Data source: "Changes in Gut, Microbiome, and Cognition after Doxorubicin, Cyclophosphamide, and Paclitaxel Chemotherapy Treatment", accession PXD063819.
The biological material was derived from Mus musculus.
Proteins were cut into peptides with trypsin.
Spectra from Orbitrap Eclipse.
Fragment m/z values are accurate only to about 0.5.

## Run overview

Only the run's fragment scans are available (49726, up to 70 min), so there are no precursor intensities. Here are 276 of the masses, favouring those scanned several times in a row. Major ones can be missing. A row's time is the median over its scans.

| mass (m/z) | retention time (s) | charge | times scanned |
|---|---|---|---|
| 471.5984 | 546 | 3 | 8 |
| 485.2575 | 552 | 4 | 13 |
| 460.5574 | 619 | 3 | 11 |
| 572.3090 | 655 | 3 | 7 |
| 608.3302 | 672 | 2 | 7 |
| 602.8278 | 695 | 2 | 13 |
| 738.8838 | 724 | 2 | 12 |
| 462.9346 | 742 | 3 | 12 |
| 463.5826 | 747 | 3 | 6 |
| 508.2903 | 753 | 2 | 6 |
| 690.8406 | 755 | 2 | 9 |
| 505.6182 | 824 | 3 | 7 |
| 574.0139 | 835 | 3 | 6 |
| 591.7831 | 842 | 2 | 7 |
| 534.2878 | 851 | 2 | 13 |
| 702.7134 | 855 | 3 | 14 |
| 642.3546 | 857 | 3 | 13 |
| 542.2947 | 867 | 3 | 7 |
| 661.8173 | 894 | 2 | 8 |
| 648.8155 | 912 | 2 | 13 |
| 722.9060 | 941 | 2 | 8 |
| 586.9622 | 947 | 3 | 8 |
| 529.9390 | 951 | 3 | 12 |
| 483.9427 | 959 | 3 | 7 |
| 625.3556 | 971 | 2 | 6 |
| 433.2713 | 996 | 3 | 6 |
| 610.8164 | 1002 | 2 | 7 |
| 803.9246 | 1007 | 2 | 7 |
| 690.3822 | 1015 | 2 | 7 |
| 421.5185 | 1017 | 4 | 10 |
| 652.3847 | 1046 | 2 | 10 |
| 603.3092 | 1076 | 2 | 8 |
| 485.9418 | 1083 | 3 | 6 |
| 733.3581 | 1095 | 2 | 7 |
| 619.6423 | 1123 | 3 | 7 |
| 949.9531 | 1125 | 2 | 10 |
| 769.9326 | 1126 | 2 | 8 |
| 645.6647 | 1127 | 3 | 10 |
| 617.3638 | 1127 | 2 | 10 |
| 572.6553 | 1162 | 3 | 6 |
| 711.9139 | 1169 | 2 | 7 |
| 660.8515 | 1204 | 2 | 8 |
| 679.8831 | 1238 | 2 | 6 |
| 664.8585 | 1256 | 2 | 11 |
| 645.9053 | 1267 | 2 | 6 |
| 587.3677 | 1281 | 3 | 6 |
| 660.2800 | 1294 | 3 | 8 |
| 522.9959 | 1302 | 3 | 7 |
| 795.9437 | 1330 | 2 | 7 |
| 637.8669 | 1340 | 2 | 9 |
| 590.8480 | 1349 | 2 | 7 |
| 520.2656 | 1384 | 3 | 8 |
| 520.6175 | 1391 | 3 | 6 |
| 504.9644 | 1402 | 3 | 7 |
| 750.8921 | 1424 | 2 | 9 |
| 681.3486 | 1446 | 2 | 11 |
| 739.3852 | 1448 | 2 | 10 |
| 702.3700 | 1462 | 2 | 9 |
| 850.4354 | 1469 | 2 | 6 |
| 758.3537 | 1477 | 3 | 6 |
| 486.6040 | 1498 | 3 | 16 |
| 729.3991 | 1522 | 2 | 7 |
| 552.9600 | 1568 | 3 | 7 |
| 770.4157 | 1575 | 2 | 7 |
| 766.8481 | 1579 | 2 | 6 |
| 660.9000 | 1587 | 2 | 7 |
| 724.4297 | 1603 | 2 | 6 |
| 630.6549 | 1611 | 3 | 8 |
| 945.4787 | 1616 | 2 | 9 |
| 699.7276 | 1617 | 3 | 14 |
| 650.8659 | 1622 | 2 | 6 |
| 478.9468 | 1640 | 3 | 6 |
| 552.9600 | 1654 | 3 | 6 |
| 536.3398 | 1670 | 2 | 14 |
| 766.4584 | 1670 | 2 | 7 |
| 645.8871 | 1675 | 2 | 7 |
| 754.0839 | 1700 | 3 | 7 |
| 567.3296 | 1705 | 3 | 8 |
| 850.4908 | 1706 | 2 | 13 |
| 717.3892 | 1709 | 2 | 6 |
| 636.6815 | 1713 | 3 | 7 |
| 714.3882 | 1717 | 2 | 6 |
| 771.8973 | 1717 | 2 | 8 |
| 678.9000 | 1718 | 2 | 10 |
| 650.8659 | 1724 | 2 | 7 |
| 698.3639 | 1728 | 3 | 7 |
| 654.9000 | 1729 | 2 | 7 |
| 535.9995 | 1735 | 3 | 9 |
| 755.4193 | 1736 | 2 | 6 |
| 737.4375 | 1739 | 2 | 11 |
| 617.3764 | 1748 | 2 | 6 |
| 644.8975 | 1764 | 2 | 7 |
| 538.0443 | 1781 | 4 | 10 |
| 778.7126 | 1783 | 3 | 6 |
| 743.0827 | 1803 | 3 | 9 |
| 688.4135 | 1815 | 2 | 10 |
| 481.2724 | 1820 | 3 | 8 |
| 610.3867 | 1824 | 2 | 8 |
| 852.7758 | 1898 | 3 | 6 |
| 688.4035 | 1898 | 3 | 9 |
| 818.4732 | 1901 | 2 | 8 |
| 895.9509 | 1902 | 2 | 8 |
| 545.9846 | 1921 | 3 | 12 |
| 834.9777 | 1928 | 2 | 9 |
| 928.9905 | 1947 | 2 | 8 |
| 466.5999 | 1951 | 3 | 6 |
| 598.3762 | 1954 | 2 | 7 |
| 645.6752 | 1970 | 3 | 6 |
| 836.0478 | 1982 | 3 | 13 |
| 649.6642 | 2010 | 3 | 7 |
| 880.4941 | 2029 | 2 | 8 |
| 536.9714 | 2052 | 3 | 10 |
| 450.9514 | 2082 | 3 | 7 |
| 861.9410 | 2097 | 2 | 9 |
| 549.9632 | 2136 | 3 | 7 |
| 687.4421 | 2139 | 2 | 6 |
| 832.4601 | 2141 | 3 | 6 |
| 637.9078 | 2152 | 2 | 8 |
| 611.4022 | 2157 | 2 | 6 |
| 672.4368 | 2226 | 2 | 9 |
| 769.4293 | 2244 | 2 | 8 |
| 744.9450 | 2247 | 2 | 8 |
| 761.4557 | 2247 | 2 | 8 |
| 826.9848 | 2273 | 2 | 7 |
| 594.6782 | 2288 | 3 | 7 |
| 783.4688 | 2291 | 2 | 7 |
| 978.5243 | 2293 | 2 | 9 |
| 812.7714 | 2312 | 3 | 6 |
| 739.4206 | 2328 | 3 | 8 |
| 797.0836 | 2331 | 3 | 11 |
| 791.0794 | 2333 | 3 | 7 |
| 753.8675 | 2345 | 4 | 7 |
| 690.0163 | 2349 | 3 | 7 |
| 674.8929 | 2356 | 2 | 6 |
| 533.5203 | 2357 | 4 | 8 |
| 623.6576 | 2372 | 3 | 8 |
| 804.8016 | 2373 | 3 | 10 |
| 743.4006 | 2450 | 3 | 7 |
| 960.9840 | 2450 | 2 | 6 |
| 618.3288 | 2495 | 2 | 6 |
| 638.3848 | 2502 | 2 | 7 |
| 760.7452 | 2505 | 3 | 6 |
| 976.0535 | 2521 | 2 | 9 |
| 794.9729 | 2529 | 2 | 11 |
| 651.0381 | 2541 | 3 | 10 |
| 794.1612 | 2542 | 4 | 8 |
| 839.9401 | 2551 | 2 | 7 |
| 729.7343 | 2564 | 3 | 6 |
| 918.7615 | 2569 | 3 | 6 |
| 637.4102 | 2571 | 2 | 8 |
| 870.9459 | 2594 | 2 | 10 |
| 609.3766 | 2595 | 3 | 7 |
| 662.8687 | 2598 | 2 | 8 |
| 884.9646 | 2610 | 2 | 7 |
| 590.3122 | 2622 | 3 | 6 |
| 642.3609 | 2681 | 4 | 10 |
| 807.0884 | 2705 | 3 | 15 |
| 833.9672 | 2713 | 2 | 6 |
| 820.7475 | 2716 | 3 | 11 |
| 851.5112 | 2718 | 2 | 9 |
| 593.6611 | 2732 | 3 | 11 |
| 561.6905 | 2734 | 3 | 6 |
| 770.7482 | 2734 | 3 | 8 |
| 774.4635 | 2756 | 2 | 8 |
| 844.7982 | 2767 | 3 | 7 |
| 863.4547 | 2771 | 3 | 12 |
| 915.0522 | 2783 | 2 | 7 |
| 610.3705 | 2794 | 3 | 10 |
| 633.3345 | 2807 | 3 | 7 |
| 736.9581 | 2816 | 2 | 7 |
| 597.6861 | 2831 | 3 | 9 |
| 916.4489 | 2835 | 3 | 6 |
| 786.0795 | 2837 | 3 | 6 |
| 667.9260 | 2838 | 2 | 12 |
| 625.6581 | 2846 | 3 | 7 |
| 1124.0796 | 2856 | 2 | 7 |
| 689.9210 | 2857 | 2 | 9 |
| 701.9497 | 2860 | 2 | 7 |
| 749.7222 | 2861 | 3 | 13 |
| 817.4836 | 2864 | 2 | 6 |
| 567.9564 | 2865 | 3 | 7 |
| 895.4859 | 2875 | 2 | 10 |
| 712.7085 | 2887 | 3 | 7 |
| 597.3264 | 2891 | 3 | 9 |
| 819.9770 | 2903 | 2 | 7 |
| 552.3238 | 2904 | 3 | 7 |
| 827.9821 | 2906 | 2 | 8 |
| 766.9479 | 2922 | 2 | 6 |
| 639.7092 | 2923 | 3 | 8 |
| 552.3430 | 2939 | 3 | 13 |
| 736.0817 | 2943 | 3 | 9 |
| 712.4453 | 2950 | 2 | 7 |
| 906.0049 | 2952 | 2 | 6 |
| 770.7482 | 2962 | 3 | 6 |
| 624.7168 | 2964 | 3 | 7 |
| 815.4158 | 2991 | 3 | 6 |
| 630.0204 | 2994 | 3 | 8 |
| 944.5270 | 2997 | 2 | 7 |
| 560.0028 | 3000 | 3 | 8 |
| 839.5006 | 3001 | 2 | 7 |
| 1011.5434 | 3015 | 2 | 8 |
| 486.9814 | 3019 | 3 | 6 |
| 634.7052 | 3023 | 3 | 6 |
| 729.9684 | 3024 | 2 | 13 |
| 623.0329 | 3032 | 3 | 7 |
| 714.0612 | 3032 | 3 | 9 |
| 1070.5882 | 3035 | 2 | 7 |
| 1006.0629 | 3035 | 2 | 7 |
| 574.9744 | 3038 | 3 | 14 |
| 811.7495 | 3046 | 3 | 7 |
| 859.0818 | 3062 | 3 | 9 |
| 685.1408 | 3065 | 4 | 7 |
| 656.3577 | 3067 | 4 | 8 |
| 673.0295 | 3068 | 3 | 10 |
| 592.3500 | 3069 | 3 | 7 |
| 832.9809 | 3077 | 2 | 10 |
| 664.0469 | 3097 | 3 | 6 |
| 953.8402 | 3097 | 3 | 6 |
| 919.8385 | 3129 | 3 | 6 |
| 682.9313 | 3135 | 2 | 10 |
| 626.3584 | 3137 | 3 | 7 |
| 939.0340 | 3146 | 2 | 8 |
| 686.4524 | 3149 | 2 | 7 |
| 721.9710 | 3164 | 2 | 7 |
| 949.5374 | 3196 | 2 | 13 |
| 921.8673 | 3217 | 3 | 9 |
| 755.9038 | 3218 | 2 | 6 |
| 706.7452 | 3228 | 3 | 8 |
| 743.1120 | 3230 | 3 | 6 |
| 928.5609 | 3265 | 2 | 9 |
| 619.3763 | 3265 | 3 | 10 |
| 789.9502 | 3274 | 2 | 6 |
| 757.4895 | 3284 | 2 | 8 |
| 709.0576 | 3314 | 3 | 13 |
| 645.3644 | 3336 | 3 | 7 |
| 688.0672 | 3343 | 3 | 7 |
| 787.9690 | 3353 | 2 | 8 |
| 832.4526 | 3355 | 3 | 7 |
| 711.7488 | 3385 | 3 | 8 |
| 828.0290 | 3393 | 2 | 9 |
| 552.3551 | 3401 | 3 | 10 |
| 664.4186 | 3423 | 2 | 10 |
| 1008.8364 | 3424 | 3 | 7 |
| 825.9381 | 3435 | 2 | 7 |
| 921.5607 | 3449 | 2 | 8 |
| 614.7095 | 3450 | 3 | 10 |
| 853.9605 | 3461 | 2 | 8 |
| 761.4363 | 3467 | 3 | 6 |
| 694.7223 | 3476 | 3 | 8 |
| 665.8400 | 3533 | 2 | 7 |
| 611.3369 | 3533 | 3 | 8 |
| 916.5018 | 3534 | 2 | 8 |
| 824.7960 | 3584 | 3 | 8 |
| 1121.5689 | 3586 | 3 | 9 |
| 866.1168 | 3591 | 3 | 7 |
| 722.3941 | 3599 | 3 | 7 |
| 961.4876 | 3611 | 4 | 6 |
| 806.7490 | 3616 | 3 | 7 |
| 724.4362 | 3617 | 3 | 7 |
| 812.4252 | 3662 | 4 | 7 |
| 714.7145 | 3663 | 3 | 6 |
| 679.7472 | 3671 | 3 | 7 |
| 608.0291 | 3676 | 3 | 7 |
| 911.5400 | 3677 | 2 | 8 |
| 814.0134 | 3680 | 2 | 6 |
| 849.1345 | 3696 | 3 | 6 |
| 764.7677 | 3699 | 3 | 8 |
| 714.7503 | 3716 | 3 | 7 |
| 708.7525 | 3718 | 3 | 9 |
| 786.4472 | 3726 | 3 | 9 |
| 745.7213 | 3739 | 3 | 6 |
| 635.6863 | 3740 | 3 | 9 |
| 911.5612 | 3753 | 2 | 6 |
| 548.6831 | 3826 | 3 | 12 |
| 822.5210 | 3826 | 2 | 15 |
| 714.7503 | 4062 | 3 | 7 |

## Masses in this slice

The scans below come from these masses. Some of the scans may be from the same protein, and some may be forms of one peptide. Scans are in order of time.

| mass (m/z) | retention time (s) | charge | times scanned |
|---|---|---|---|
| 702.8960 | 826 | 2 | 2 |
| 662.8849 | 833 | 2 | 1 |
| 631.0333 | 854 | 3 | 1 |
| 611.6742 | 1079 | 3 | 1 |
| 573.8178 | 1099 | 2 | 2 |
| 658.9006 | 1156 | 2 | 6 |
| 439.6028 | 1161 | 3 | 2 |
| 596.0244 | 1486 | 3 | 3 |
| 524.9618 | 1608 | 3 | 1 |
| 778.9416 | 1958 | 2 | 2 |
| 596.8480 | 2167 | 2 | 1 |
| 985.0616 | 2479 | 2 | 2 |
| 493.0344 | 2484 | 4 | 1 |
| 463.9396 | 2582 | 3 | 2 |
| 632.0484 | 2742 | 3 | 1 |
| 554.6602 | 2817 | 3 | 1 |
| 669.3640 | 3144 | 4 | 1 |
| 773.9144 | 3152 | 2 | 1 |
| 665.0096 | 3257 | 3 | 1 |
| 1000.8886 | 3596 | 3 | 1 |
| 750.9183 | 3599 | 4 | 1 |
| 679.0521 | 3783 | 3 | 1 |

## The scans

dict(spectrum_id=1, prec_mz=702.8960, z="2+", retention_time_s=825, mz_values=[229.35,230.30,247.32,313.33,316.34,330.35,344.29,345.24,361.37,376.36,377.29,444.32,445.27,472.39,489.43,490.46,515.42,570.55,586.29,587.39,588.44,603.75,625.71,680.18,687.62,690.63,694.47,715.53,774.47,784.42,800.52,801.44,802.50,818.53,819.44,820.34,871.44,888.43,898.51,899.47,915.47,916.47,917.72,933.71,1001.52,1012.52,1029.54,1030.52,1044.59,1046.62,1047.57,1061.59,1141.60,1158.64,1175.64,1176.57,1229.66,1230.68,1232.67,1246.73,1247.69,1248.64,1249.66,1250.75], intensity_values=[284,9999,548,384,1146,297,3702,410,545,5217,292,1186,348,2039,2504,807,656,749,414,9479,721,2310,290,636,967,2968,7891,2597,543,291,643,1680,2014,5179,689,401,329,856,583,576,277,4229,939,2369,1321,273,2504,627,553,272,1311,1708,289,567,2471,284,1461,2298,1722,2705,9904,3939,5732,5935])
Assigned peaks: 316.34 -> a1, 344.29 -> b1, 376.36 -> y1, 377.29 -> y1 iso1, 444.32 -> a2, 472.39 -> b2, 489.43 -> y2, 490.46 -> y2 iso1, 587.39 -> b3, 588.44 -> b3 iso1, 690.63 -> y4, 715.53 -> b4, 774.47 -> a5, 784.42 -> b5-H2O, 800.52 -> y5-H2O, 802.50 -> b5, 818.53 -> y5, 819.44 -> y5 iso1, 898.51 -> b6-H2O, 916.47 -> b6, 933.71 -> y6, 1012.52 -> b7-NH3, 1029.54 -> b7, 1030.52 -> b7 iso1, 1044.59 -> y7-NH3, 1061.59 -> y7
Peptide call: (tmt)-NQDQSNLK(tmt) (very high, 99%)

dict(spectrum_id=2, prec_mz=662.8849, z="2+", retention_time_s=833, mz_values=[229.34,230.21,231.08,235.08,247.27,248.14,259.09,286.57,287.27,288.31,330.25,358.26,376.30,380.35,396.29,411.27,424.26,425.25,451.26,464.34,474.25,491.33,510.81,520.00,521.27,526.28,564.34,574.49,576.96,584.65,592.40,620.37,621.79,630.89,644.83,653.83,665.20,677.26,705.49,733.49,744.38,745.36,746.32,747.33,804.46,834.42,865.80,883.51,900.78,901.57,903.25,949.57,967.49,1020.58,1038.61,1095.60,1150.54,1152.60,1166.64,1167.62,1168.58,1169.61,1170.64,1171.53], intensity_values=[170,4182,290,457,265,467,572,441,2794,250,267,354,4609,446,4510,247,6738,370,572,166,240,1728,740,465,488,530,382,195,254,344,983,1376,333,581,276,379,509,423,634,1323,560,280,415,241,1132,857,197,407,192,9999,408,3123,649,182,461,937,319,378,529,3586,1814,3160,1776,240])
Assigned peaks: 287.27 -> b1, 376.30 -> y1, 396.29 -> a2, 424.26 -> b2, 425.25 -> b2 iso1, 451.26 -> y6++, 474.25 -> y2-NH3, 491.33 -> y2, 520.00 -> y7++, 521.27 -> b3, 564.34 -> a4, 592.40 -> b4, 620.37 -> y3, 705.49 -> b5, 733.49 -> y4, 804.46 -> y5, 834.42 -> b6, 883.51 -> y6-H2O, 901.57 -> y6, 949.57 -> b7, 1020.58 -> y7-H2O, 1038.61 -> y7
Peptide call: (tmt)-GHPALEDK(tmt) (very high, 99%)

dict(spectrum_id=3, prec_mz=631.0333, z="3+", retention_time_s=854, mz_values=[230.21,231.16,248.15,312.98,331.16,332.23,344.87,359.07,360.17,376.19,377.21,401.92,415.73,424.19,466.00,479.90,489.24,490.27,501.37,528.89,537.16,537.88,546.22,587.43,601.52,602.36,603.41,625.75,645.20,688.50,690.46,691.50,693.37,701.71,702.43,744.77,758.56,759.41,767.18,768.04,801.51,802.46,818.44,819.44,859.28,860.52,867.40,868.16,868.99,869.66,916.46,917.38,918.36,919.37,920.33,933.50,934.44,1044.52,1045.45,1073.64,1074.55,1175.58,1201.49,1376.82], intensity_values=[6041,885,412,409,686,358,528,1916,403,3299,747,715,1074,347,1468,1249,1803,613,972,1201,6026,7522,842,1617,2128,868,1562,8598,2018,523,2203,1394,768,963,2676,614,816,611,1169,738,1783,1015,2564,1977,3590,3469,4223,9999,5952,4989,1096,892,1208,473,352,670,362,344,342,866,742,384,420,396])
Against scan 1, this peptide measures about 486.30 Da heavier. The peaks in common include scan 1's y1, y2, y4, y5 and y6. Moved by the same mass: that scan's b3 to 1073.64 (b5 here), b4 to 1201.49 (b6 here).
Assigned peaks: 331.16 -> a1, 359.07 -> b1, 360.17 -> b1 iso1, 376.19 -> y1, 377.21 -> y1 iso1, 415.73 -> b3++, 479.90 -> b4++, 489.24 -> y2, 490.27 -> y2 iso1, 537.16 -> b5++, 601.52 -> b6++, 603.41 -> y3, 645.20 -> b7++, 688.50 -> a2, 690.46 -> y4, 701.71 -> b8++, 758.56 -> b9++, 767.18 -> y9++, 818.44 -> y5, 916.46 -> y6-NH3, 933.50 -> y6, 934.44 -> y6 iso1, 1044.52 -> y7-NH3, 1073.64 -> b5, 1074.55 -> b5 iso1, 1175.58 -> y8, 1201.49 -> b6
Peptide call: (tmt)-EK(tmt)NQDQSNLK(tmt) (very high, 99%)

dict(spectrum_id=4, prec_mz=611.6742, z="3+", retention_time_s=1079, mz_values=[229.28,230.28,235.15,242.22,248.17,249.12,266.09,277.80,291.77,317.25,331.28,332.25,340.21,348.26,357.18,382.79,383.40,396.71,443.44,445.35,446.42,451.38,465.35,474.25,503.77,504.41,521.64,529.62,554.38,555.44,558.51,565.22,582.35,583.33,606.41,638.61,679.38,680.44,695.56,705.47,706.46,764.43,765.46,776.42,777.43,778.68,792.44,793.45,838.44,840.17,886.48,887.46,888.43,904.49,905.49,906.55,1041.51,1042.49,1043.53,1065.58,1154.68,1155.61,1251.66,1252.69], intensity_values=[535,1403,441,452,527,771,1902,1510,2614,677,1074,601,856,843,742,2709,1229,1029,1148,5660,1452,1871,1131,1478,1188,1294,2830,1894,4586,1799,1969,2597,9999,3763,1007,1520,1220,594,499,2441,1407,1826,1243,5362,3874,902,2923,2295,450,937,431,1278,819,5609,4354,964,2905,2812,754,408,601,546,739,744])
Assigned peaks: 229.28 -> y2-NH3, 291.77 -> b3++, 317.25 -> y3, 331.28 -> b1, 340.21 -> b4++, 396.71 -> b5++, 445.35 -> y4 or b2, 465.35 -> b6++, 521.64 -> y9++, 529.62 -> b7++, 554.38 -> a3, 558.51 -> y5, 582.35 -> b3, 583.33 -> b3 iso1, 638.61 -> b9++, 679.38 -> b4, 680.44 -> b4 iso1, 705.47 -> y6, 706.46 -> y6 iso1, 776.42 -> y7, 792.44 -> b5, 887.46 -> y8-NH3, 888.43 -> y8-NH3 iso1, 904.49 -> y8, 1041.51 -> y9, 1154.68 -> y10, 1155.61 -> y10 iso1, 1251.66 -> y11
Peptide call: (tmt)-TNHPLHQAFLQAAR (very high, 99%)

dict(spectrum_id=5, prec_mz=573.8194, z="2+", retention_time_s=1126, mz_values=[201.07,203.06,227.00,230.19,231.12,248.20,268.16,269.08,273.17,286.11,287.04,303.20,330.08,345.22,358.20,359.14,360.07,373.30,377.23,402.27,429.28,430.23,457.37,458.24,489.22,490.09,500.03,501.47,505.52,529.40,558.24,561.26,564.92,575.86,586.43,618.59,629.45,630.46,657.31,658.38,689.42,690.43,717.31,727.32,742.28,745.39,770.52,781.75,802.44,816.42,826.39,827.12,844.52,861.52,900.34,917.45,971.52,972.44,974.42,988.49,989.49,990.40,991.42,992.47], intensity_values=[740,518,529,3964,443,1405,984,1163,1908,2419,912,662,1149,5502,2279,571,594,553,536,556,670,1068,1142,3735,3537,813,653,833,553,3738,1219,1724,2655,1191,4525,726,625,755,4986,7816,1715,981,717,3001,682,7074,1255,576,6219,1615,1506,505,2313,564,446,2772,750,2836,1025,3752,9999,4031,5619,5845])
Assigned peaks: 286.11 -> y2-NH3, 303.20 -> y2, 345.22 -> b1, 402.27 -> y3, 430.23 -> a2, 458.24 -> b2, 489.22 -> y4, 490.09 -> y4 iso1, 501.47 -> a3, 529.40 -> b3, 564.92 -> precursor-H2O++, 630.46 -> a4, 658.38 -> b4, 689.42 -> y6, 690.43 -> y6 iso1, 717.31 -> a5, 727.32 -> b5-H2O, 745.39 -> b5, 802.44 -> y7, 826.39 -> b6-H2O, 844.52 -> b6, 972.44 -> b7
Peptide call: (tmt)-DLAESVQR (very high, 99%)

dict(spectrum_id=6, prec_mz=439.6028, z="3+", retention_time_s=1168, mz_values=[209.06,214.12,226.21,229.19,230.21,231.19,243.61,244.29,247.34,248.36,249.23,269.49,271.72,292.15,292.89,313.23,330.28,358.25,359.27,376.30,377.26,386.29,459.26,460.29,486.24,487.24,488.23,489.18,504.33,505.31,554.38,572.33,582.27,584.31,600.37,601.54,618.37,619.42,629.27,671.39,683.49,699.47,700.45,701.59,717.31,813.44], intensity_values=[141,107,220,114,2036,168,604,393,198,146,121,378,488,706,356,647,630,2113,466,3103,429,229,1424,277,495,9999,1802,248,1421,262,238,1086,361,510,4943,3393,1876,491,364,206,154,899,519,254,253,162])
Assigned peaks: 330.28 -> a1, 358.25 -> b1, 376.30 -> y1, 377.26 -> y1 iso1, 459.26 -> a2, 487.24 -> b2, 488.23 -> b2 iso1, 504.33 -> y2, 505.31 -> y2 iso1, 572.33 -> a3, 582.27 -> b3-H2O, 600.37 -> b3, 618.37 -> y3, 619.42 -> y3 iso1, 699.47 -> b4, 813.44 -> b5
Peptide call: (tmt)-QELVNQK(tmt) (very high, 99%)

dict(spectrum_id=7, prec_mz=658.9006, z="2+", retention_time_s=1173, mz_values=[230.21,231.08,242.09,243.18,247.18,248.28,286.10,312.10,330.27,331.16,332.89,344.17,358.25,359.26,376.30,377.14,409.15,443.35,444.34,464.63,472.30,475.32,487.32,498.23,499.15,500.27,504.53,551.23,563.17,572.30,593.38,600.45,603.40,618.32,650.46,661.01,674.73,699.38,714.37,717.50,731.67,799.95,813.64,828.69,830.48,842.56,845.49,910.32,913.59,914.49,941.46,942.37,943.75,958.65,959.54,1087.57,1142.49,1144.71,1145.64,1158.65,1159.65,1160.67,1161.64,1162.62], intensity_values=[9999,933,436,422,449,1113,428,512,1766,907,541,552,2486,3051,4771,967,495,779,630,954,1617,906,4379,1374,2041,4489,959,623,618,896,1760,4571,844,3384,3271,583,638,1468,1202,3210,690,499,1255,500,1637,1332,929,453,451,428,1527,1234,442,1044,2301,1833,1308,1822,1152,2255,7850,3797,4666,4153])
The same neutral mass as scan 6, in a different charge state and at about the same time. Recurring here: scan 6's b1, b2, b3, b4, y1 and y3.
Assigned peaks: 330.27 -> a1, 358.25 -> b1, 359.26 -> y4++ or y1-NH3, 376.30 -> y1, 377.14 -> y1 iso1, 487.32 -> b2, 572.30 -> a3, 600.45 -> b3, 618.32 -> y3, 699.38 -> b4, 717.50 -> y4, 830.48 -> y5, 913.59 -> a6, 941.46 -> b6, 959.54 -> y6
Peptide call: (tmt)-QELVNQK(tmt) (high, 90%)

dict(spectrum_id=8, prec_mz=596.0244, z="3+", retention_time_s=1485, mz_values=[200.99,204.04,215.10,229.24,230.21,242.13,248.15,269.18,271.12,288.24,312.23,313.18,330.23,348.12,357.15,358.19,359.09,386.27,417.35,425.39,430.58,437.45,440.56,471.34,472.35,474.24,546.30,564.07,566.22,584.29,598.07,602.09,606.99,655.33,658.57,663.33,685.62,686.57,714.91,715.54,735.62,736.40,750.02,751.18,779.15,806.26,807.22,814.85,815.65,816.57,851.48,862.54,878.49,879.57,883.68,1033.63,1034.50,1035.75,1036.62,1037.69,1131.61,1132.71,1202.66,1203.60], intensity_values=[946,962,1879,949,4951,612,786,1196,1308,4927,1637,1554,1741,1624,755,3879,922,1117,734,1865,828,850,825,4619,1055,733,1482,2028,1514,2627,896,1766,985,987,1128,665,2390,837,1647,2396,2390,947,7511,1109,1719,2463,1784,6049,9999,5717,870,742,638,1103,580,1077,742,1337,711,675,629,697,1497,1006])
Assigned peaks: 271.12 -> y2-NH3, 288.24 -> y2, 330.23 -> a1, 358.19 -> b1, 359.09 -> b1 iso1, 417.35 -> y3, 471.34 -> b2, 472.35 -> b2 iso1, 546.30 -> y4, 584.29 -> b3, 602.09 -> y9++, 655.33 -> b4, 658.57 -> y10++, 685.62 -> b9++, 714.91 -> y11++, 750.02 -> b10++, 883.68 -> b7, 1131.61 -> y8, 1202.66 -> y9, 1203.60 -> y9 iso1
Peptide call: (tmt)-QLIAGGNK(tmt)EELR (very high, 99%)

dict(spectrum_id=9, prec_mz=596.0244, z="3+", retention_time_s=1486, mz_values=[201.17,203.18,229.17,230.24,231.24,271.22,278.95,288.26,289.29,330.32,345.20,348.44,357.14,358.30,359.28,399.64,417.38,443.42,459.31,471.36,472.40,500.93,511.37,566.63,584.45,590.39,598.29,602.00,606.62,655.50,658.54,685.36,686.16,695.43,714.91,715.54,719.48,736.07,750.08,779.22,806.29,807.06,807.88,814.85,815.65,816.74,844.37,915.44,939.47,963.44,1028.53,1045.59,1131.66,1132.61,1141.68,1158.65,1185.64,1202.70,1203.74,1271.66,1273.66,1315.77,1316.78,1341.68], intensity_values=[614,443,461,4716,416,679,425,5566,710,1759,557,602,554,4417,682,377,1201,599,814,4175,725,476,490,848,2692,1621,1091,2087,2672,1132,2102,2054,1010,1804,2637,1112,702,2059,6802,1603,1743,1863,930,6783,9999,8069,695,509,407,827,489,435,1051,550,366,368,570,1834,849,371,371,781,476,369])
The same precursor as scan 8 and at about the same time. Recurring here: scan 8's b10++, y2, y3, y8, y9, y9++, y10++ and y11++.
Assigned peaks: 271.22 -> y2-NH3, 288.26 -> y2, 330.32 -> a1, 358.30 -> b1, 359.28 -> b1 iso1, 417.38 -> y3, 443.42 -> a2, 471.36 -> b2, 472.40 -> b2 iso1, 566.63 -> y8++, 584.45 -> b3, 590.39 -> precursor-H2O+++, 602.00 -> y9++, 655.50 -> b4, 658.54 -> y10++, 685.36 -> b9++, 695.43 -> b5-NH3, 714.91 -> y11++, 750.08 -> b10++, 806.29 -> b11++, 1131.66 -> y8, 1132.61 -> y8 iso1, 1202.70 -> y9, 1203.74 -> y9 iso1, 1315.77 -> y10, 1316.78 -> y10 iso1
Peptide call: (tmt)-QLIAGGNK(tmt)EELR (very high, 99%)

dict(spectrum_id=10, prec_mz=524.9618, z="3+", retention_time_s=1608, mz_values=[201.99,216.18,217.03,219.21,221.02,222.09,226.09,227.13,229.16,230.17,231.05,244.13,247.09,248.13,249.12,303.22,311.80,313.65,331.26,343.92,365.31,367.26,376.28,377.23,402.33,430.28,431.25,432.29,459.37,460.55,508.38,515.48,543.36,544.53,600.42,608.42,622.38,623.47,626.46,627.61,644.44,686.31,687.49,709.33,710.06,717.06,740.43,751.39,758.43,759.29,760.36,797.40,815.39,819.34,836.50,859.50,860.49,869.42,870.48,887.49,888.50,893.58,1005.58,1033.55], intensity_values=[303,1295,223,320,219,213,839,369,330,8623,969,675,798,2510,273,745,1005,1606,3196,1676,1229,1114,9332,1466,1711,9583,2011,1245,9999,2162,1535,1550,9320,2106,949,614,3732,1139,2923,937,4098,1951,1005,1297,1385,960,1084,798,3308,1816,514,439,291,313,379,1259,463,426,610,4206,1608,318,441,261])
Assigned peaks: 303.22 -> a1, 331.26 -> b1, 343.92 -> y3++, 376.28 -> y1, 377.23 -> y1 iso1, 402.33 -> a2, 430.28 -> b2, 431.25 -> b2 iso1, 543.36 -> b3, 544.53 -> b3 iso1, 644.44 -> b4, 686.31 -> y3, 687.49 -> y3 iso1, 740.43 -> b5-H2O, 758.43 -> b5, 759.29 -> b5 iso1, 797.40 -> y4-H2O, 815.39 -> y4, 869.42 -> b6-H2O, 870.48 -> b6-NH3, 887.49 -> b6, 888.50 -> b6 iso1, 1033.55 -> b7-NH3
Peptide call: (tmt)-TVITNEYM(ox)K(tmt) (high, 90%); or (tmt)-TIVTNEYM(ox)K(tmt) (very low, 5%)
Another sequence also explains some of the peaks.

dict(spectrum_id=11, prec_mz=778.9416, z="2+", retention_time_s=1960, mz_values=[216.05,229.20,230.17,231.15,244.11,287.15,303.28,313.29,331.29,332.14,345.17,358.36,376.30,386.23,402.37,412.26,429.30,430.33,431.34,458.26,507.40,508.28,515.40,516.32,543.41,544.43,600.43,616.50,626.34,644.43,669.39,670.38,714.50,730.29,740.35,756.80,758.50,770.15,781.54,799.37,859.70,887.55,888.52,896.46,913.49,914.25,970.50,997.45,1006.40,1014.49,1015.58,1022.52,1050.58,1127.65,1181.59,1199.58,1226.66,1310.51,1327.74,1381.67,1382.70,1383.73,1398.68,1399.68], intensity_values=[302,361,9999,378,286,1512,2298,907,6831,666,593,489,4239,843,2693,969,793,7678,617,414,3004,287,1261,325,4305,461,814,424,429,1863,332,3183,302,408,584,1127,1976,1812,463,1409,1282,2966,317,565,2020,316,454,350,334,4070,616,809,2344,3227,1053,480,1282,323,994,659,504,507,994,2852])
Against scan 10, this peptide measures about 15.99 Da lighter. The peaks in common include scan 10's b1, b2, b3, b4, b5, b6 and y1. Shifted by that mass: that scan's y3 to 670.38, y4 to 799.37.
Assigned peaks: 303.28 -> a1, 331.29 -> b1, 358.36 -> y1-H2O, 376.30 -> y1, 402.37 -> a2, 412.26 -> b2-H2O, 430.33 -> b2, 431.34 -> b2 iso1, 507.40 -> y2, 508.28 -> y2 iso1, 515.40 -> a3, 543.41 -> b3, 544.43 -> b3 iso1, 616.50 -> a4, 626.34 -> b4-H2O, 644.43 -> b4, 670.38 -> y3, 758.50 -> b5, 770.15 -> precursor-H2O++, 781.54 -> y4-H2O, 799.37 -> y4, 887.55 -> b6, 888.52 -> b6 iso1, 896.46 -> y5-NH3, 913.49 -> y5, 997.45 -> y6-NH3, 1014.49 -> y6, 1015.58 -> y6 iso1, 1050.58 -> b7, 1127.65 -> y7, 1181.59 -> b8, 1226.66 -> y8
Peptide call: (tmt)-TVITNEYMK(tmt) (very high, 99%)

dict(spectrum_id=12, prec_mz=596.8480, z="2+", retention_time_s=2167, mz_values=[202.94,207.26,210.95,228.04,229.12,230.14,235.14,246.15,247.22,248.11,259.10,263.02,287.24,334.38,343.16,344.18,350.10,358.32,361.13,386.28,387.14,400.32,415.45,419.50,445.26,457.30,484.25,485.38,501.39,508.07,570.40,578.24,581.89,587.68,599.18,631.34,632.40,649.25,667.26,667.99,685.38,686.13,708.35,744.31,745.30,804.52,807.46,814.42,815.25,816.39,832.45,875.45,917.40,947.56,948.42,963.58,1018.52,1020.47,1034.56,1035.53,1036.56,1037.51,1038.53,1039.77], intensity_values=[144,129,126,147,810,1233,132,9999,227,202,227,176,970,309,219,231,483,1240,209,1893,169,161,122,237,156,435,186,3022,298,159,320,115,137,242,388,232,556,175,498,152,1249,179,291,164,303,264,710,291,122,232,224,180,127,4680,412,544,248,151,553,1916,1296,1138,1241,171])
Assigned peaks: 229.12 -> y2-NH3, 246.15 -> y2, 287.24 -> b1, 343.16 -> y3-H2O, 344.18 -> y3-NH3, 358.32 -> a2, 361.13 -> y3, 386.28 -> b2, 387.14 -> b2 iso1, 457.30 -> a3, 485.38 -> b3, 570.40 -> a4, 685.38 -> b5, 708.35 -> y6, 804.52 -> a6, 807.46 -> y7, 814.42 -> b6-H2O, 815.25 -> b6-H2O iso1, 832.45 -> b6, 947.56 -> b7, 948.42 -> b7 iso1, 1018.52 -> b8
Peptide call: (tmt)-GVVISFDAR (very high, 99%)

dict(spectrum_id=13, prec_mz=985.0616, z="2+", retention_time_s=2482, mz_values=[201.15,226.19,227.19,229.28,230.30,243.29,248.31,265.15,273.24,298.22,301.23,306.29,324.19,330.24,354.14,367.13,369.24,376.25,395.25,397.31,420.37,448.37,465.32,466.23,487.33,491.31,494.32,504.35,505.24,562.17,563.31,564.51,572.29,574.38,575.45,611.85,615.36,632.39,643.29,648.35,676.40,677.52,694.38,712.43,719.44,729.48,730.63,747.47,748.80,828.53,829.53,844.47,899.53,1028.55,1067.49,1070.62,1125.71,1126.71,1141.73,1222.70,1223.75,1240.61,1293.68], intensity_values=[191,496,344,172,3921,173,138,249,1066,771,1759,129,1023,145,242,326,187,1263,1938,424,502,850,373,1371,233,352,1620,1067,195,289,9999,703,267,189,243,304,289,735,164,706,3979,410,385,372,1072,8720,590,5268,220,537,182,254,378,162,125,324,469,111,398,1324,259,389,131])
Assigned peaks: 273.24 -> a1, 301.23 -> b1, 376.25 -> y1, 420.37 -> a2, 448.37 -> b2, 487.33 -> y2-NH3, 504.35 -> y2, 505.24 -> y2 iso1, 563.31 -> b3, 611.85 -> y9++, 615.36 -> y3-NH3, 632.39 -> y3, 648.35 -> a4, 676.40 -> b4, 677.52 -> b4 iso1, 712.43 -> y4-NH3, 719.44 -> a5, 729.48 -> y4, 730.63 -> y4 iso1, 747.47 -> b5, 828.53 -> y5, 829.53 -> y5 iso1, 844.47 -> b6, 899.53 -> y6, 1070.62 -> b8, 1125.71 -> y8, 1126.71 -> y8 iso1, 1141.73 -> b9, 1222.70 -> y9, 1223.75 -> y9 iso1, 1240.61 -> b10
Peptide call: (tmt)-AFDLAPPEAVPQQK(tmt) (very high, 99%)

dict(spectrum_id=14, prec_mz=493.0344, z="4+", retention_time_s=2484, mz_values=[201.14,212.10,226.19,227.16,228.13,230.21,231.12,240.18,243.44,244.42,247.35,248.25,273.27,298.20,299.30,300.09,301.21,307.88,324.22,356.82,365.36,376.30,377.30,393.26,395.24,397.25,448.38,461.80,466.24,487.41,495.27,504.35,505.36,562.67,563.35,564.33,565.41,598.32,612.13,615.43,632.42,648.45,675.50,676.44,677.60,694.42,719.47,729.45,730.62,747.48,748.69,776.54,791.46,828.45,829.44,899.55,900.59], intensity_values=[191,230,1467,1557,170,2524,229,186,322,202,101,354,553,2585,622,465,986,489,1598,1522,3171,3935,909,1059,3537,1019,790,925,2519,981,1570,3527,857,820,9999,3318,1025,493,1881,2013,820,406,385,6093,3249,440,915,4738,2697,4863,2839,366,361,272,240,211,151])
Same neutral mass as scan 13, at another charge and at about the same time. Shared peaks include that scan's b4, b5, y1, y2, y3, y4, y5 and y6.
Assigned peaks: 273.27 -> a1, 301.21 -> b1, 365.36 -> y4++, 376.30 -> y1, 377.30 -> y1 iso1, 448.38 -> b2, 487.41 -> y2-NH3, 504.35 -> y2, 505.36 -> y2 iso1, 563.35 -> b3 or y8++, 612.13 -> y9++ or b10-H2O++, 615.43 -> y3-NH3, 632.42 -> y3, 648.45 -> a4, 676.44 -> b4, 677.60 -> b4 iso1, 719.47 -> a5, 729.45 -> y4, 730.62 -> y4 iso1, 747.48 -> b5, 828.45 -> y5, 899.55 -> y6, 900.59 -> y6 iso1
Peptide call: (tmt)-AFDLAPPEAVPQQK(tmt) (very high, 99%)

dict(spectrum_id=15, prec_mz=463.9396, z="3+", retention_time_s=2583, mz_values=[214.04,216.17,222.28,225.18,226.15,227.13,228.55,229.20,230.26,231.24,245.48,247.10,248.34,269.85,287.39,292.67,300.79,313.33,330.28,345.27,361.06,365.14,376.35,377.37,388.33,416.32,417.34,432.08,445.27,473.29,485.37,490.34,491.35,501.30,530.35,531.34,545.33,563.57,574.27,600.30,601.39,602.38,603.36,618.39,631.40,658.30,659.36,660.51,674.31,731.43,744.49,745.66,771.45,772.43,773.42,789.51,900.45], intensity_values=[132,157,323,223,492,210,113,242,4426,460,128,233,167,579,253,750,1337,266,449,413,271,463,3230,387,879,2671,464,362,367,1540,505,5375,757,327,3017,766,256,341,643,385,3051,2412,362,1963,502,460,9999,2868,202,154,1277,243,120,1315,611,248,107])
Assigned peaks: 376.35 -> y1, 377.37 -> y1 iso1, 388.33 -> a1, 416.32 -> b1, 417.34 -> b1 iso1, 473.29 -> y2-NH3, 490.34 -> y2, 491.35 -> y2 iso1, 574.27 -> a2, 601.39 -> y3-NH3, 618.39 -> y3, 631.40 -> a3, 659.36 -> b3, 660.51 -> b3 iso1, 731.43 -> y4, 744.49 -> a4, 772.43 -> b4, 773.42 -> b4 iso1, 900.45 -> b5
Peptide call: (tmt)-WWGLQNK(tmt) (very high, 99%)

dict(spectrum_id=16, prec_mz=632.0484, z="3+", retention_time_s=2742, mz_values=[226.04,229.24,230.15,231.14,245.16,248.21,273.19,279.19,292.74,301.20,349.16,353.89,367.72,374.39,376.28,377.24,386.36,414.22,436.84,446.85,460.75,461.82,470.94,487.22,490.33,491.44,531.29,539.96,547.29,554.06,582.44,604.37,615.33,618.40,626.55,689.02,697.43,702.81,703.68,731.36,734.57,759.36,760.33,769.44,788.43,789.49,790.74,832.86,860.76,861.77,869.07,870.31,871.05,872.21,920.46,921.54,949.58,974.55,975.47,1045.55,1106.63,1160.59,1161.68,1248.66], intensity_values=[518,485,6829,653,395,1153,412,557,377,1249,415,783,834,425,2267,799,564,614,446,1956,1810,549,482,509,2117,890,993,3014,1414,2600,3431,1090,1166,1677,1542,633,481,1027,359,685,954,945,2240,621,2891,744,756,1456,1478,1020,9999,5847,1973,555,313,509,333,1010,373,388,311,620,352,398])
Against scan 15, this peptide measures about 504.33 Da heavier. Shared peaks include scan 15's y1, y2, y3 and y4. Shifted by that mass: scan 15's b1 to 920.46 (b3 here).
Assigned peaks: 349.16 -> a1, 367.72 -> b2++, 376.28 -> y1, 460.75 -> b3++, 490.33 -> y2, 491.44 -> y2 iso1, 554.06 -> b4++, 582.44 -> b5++, 618.40 -> y3, 702.81 -> b7++, 731.36 -> y4, 734.57 -> b2, 759.36 -> y8++, 760.33 -> b8++, 788.43 -> y5, 789.49 -> y5 iso1, 920.46 -> b3, 974.55 -> y6, 975.47 -> y6 iso1, 1106.63 -> b4, 1160.59 -> y7, 1161.68 -> y7 iso1
Peptide call: (tmt)-FK(tmt)WWGLQNK(tmt) (very high, 99%)

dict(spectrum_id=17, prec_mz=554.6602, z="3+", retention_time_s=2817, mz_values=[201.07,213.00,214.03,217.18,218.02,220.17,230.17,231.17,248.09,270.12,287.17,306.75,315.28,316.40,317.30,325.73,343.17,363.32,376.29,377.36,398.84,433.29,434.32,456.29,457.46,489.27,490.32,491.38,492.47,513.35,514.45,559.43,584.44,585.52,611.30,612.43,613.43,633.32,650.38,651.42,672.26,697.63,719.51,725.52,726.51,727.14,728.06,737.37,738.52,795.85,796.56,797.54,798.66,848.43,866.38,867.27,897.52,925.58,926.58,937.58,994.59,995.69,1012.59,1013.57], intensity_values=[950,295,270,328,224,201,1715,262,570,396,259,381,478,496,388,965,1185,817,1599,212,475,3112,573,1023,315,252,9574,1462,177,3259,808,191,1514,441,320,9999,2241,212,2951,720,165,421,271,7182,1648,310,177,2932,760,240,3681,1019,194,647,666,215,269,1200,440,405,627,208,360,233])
Assigned peaks: 217.18 -> y2++, 315.28 -> a1, 325.73 -> y4++, 343.17 -> b1, 363.32 -> b5++, 376.29 -> y1, 377.36 -> y1 iso1, 398.84 -> b6++, 433.29 -> y2, 434.32 -> y2 iso1, 456.29 -> b2, 457.46 -> b2 iso1, 490.32 -> y3, 491.38 -> y3 iso1, 513.35 -> b3, 514.45 -> b3 iso1, 584.44 -> a4, 612.43 -> b4, 613.43 -> b4 iso1, 633.32 -> y4-NH3, 650.38 -> y4, 725.52 -> b5, 726.51 -> b5 iso1, 737.37 -> y5, 738.52 -> y5 iso1, 796.56 -> b6, 797.54 -> b6 iso1, 848.43 -> y6-H2O, 866.38 -> y6, 867.27 -> y6 iso1, 925.58 -> b7, 926.58 -> b7 iso1, 937.58 -> y7, 994.59 -> b8-H2O, 995.69 -> b8-H2O iso1, 1012.59 -> b8, 1013.57 -> b8 iso1
Peptide call: (tmt)-LLGVLAESC(cam)GGK(tmt) (very high, 99%)

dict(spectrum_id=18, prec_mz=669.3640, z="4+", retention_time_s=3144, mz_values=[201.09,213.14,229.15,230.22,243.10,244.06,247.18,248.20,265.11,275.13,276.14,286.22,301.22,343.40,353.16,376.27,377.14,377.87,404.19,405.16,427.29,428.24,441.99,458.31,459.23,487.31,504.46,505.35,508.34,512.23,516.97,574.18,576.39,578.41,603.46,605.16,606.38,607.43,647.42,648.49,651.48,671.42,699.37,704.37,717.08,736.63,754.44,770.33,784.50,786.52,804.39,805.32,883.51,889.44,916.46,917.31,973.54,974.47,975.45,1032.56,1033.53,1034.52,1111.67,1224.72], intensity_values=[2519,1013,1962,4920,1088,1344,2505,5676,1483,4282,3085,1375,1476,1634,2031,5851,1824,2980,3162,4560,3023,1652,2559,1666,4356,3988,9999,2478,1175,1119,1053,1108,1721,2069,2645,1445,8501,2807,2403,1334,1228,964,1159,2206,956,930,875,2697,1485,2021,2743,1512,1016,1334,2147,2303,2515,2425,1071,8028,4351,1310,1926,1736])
Assigned peaks: 376.27 -> y1, 377.14 -> y1 iso1, 459.23 -> b2, 487.31 -> y7++ or y2-NH3, 504.46 -> y2, 505.35 -> y2 iso1, 578.41 -> a3, 603.46 -> y3, 606.38 -> b3, 607.43 -> b3 iso1, 651.48 -> y11++, 704.37 -> y4, 786.52 -> b5-H2O, 804.39 -> b5, 805.32 -> b5 iso1, 916.46 -> y6, 973.54 -> y7, 1032.56 -> b7, 1033.53 -> b7 iso1, 1111.67 -> y9-H2O
Peptide call: (tmt)-TQFPTLDIEVDGGVGPDTVQK(tmt) (very high, 99%)

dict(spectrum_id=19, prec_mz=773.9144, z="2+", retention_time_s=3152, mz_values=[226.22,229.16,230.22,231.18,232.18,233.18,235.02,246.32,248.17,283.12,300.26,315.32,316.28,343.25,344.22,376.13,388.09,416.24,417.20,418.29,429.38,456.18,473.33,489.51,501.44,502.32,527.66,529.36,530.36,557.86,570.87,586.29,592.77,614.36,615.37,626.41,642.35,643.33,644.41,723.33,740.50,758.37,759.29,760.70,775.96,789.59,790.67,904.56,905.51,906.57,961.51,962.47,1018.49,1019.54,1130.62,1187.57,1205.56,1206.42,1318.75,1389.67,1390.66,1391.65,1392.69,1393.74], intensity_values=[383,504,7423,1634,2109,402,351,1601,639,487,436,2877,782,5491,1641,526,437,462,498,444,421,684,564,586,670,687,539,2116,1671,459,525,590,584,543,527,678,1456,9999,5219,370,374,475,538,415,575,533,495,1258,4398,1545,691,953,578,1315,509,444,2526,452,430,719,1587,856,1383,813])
Assigned peaks: 232.18 -> y2, 315.32 -> a1, 343.25 -> b1, 501.44 -> a2, 529.36 -> b2, 586.29 -> y6, 614.36 -> a3, 642.35 -> b3, 643.33 -> y7, 644.41 -> y7 iso1, 740.50 -> y8-H2O, 758.37 -> y8, 789.59 -> b4, 904.56 -> b5, 905.51 -> y9, 906.57 -> y9 iso1, 961.51 -> b6, 1018.49 -> y10, 1187.57 -> y11-NH3
Peptide call: (tmt)-IWIFDGPAGEGR (very high, 99%)

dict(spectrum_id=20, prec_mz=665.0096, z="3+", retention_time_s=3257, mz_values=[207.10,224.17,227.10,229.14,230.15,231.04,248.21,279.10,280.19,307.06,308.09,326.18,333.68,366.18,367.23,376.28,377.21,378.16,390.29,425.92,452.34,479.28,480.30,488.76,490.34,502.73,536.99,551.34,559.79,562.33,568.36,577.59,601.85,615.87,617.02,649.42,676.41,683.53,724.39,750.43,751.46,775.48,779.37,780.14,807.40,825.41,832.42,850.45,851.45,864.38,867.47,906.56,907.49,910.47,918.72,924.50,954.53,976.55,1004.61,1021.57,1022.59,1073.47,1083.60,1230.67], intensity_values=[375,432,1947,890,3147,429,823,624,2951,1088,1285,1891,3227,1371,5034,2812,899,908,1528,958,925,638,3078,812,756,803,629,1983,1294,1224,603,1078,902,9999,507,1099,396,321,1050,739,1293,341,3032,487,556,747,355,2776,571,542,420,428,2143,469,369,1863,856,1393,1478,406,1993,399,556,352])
Assigned peaks: 376.28 -> y1, 490.34 -> b2, 562.33 -> y2, 577.59 -> b3, 649.42 -> y3, 724.39 -> b4, 750.43 -> y4, 807.40 -> b5-H2O, 825.41 -> b5, 910.47 -> y5, 954.53 -> b6, 1021.57 -> y6-H2O, 1083.60 -> b7
Peptide call: (tmt)-FLSFTEEC(cam)TSWK(tmt) (very high, 99%)

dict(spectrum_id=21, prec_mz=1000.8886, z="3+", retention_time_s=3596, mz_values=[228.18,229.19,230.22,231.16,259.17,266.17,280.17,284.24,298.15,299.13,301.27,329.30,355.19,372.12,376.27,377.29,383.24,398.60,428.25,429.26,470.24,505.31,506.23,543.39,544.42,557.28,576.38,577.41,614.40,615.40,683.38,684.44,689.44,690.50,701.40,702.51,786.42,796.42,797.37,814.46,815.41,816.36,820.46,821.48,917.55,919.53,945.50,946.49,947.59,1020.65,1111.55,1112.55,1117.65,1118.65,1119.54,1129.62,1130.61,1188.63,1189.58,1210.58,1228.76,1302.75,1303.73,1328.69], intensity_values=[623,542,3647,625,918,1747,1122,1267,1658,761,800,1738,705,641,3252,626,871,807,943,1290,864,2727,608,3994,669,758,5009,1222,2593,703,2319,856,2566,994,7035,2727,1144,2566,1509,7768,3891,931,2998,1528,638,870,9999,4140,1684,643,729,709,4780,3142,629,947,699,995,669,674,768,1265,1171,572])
Assigned peaks: 301.27 -> a1, 329.30 -> b1, 376.27 -> y1, 377.29 -> y1 iso1, 428.25 -> b2, 505.31 -> y2, 506.23 -> y2 iso1, 543.39 -> b3, 544.42 -> b3 iso1, 576.38 -> y3, 577.41 -> y3 iso1, 614.40 -> b4, 615.40 -> b4 iso1, 683.38 -> b5-H2O, 684.44 -> b5-H2O iso1, 689.44 -> y4, 690.50 -> y4 iso1, 701.40 -> b5, 702.51 -> b5 iso1, 796.42 -> b6-H2O, 797.37 -> b6-H2O iso1, 814.46 -> b6, 815.41 -> b6 iso1, 820.46 -> y5, 821.48 -> y5 iso1, 917.55 -> a7, 919.53 -> y6, 945.50 -> b7, 946.49 -> b7 iso1, 1020.65 -> y7, 1111.55 -> b9-H2O, 1117.65 -> y8, 1118.65 -> y8 iso1, 1129.62 -> b9, 1130.61 -> b9 iso1, 1188.63 -> y9, 1189.58 -> y9 iso1, 1210.58 -> b10-H2O, 1228.76 -> b10, 1302.75 -> y10, 1303.73 -> y10 iso1
Peptide call: (tmt)-VVDASIMPSVVSGNLNAPTVMIAEK(tmt) (very high, 99%)

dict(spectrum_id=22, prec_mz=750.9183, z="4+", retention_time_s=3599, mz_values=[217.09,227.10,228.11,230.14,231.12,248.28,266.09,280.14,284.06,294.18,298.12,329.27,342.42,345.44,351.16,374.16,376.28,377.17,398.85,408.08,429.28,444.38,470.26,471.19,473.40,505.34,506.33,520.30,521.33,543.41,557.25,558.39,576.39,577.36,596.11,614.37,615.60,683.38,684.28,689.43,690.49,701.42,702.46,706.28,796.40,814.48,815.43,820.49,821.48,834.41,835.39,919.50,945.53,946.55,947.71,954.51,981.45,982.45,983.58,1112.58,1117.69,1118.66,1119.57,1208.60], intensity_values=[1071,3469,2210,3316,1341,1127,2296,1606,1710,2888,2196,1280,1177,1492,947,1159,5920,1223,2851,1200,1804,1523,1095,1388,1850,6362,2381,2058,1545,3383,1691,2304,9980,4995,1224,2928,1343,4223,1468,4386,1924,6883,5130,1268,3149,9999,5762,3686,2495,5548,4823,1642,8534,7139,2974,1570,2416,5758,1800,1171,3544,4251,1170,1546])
Same neutral mass as scan 21, in a different charge state and at about the same time. The peaks in common include scan 21's b7, y1, y2, y3, y4, y5, y6 and y8.
Assigned peaks: 329.27 -> b1, 345.44 -> y4++, 376.28 -> y1, 377.17 -> y1 iso1, 505.34 -> y2, 506.33 -> y2 iso1, 543.41 -> b3, 558.39 -> y3-H2O, 576.39 -> y3, 577.36 -> y3 iso1, 614.37 -> b4, 683.38 -> b5-H2O, 684.28 -> b5-H2O iso1, 689.43 -> y4, 690.49 -> y4 iso1, 701.42 -> b5, 814.48 -> b6, 815.43 -> b6 iso1, 820.49 -> y5, 821.48 -> y5 iso1, 919.50 -> y6, 945.53 -> b7, 1117.69 -> y8
Peptide call: (tmt)-VVDASIMPSVVSGNLNAPTVMIAEK(tmt) (very high, 99%)

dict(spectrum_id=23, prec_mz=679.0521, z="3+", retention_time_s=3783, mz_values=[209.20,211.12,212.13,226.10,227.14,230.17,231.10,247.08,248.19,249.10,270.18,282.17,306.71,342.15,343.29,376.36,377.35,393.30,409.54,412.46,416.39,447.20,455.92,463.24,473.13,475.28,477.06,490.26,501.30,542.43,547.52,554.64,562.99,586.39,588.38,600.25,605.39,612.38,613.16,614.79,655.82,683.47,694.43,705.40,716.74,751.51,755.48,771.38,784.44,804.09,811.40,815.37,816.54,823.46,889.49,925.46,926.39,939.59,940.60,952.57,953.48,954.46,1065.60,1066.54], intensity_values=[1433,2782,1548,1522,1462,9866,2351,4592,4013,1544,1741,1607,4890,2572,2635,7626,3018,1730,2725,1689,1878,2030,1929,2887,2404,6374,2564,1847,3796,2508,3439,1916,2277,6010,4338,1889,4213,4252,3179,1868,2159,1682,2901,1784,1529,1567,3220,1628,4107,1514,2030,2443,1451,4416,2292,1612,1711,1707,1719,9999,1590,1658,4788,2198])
Assigned peaks: 306.71 -> y3++, 376.36 -> y1, 475.28 -> y2, 477.06 -> b6++ or y6-H2O++, 542.43 -> y7++, 547.52 -> b3, 612.38 -> y3, 683.47 -> y4, 694.43 -> b4, 784.44 -> y5, 823.46 -> b5, 952.57 -> b6, 953.48 -> b6 iso1, 1065.60 -> b7, 1066.54 -> b7 iso1
Peptide call: (tmt)-FGLFEELWTAHVK(tmt) (very high, 99%)

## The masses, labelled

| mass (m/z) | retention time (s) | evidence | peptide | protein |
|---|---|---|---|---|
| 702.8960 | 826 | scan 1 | (tmt)-NQDQSNLK(tmt) | Pgm2 |
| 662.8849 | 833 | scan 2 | (tmt)-GHPALEDK(tmt) | Chdh |
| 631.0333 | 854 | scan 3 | (tmt)-EK(tmt)NQDQSNLK(tmt) | Pgm2 |
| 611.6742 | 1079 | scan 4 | (tmt)-TNHPLHQAFLQAAR | Chdh |
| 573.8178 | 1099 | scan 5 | (tmt)-DLAESVQR | Tars2 |
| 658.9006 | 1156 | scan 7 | (tmt)-QELVNQK(tmt) | Pitpna |
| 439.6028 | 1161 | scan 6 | (tmt)-QELVNQK(tmt) | Pitpna |
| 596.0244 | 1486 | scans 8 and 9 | (tmt)-QLIAGGNK(tmt)EELR | Pgm2 |
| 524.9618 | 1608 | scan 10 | (tmt)-TVITNEYM(ox)K(tmt) | Pitpna |
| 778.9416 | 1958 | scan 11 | (tmt)-TVITNEYMK(tmt) | Pitpna |
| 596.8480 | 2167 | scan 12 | (tmt)-GVVISFDAR | Pgm2 |
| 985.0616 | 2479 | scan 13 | (tmt)-AFDLAPPEAVPQQK(tmt) | Pgm2 |
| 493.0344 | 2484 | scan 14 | (tmt)-AFDLAPPEAVPQQK(tmt) | Pgm2 |
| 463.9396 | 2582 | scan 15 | (tmt)-WWGLQNK(tmt) | Pitpna |
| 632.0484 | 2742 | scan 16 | (tmt)-FK(tmt)WWGLQNK(tmt) | Pitpna |
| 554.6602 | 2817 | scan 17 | (tmt)-LLGVLAESC(cam)GGK(tmt) | Tars2 |
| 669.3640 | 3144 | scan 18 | (tmt)-TQFPTLDIEVDGGVGPDTVQK(tmt) | Rpe |
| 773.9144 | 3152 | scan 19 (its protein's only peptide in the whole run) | (tmt)-IWIFDGPAGEGR | Wdr36 (rests on one peptide) |
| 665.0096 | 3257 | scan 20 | (tmt)-FLSFTEEC(cam)TSWK(tmt) | Vwa8 |
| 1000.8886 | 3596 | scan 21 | (tmt)-VVDASIMPSVVSGNLNAPTVMIAEK(tmt) | Chdh |
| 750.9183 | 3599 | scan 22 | (tmt)-VVDASIMPSVVSGNLNAPTVMIAEK(tmt) | Chdh |
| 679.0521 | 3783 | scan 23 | (tmt)-FGLFEELWTAHVK(tmt) | Tars2 |

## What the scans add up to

- Scans 1, 3, 8, 9, 12, 13 and 14: 5 peptides of Phosphopentomutase (Pgm2, Q7TSV4). These scans cover residues 45-56, 108-116, 277-290 and 369-378 of its 620 residues.
- Scans 2, 4, 21 and 22: 3 peptides of Choline dehydrogenase, mitochondrial (Chdh, Q8BJ64). These scans cover residues 196-209, 544-568 and 575-582 of its 596 residues.
- Scans 5, 17 and 23: 3 peptides of Threonine--tRNA ligase, mitochondrial (Tars2, Q3UQ84). These scans cover residues 41-53, 600-611 and 700-707 of its 723 residues.
- Scans 6, 7, 10, 11, 15 and 16: 4 peptides of Phosphatidylinositol transfer protein alpha isoform (Pitpna, P53810). These scans cover residues 97-105, 180-186 and 201-209 of its 271 residues.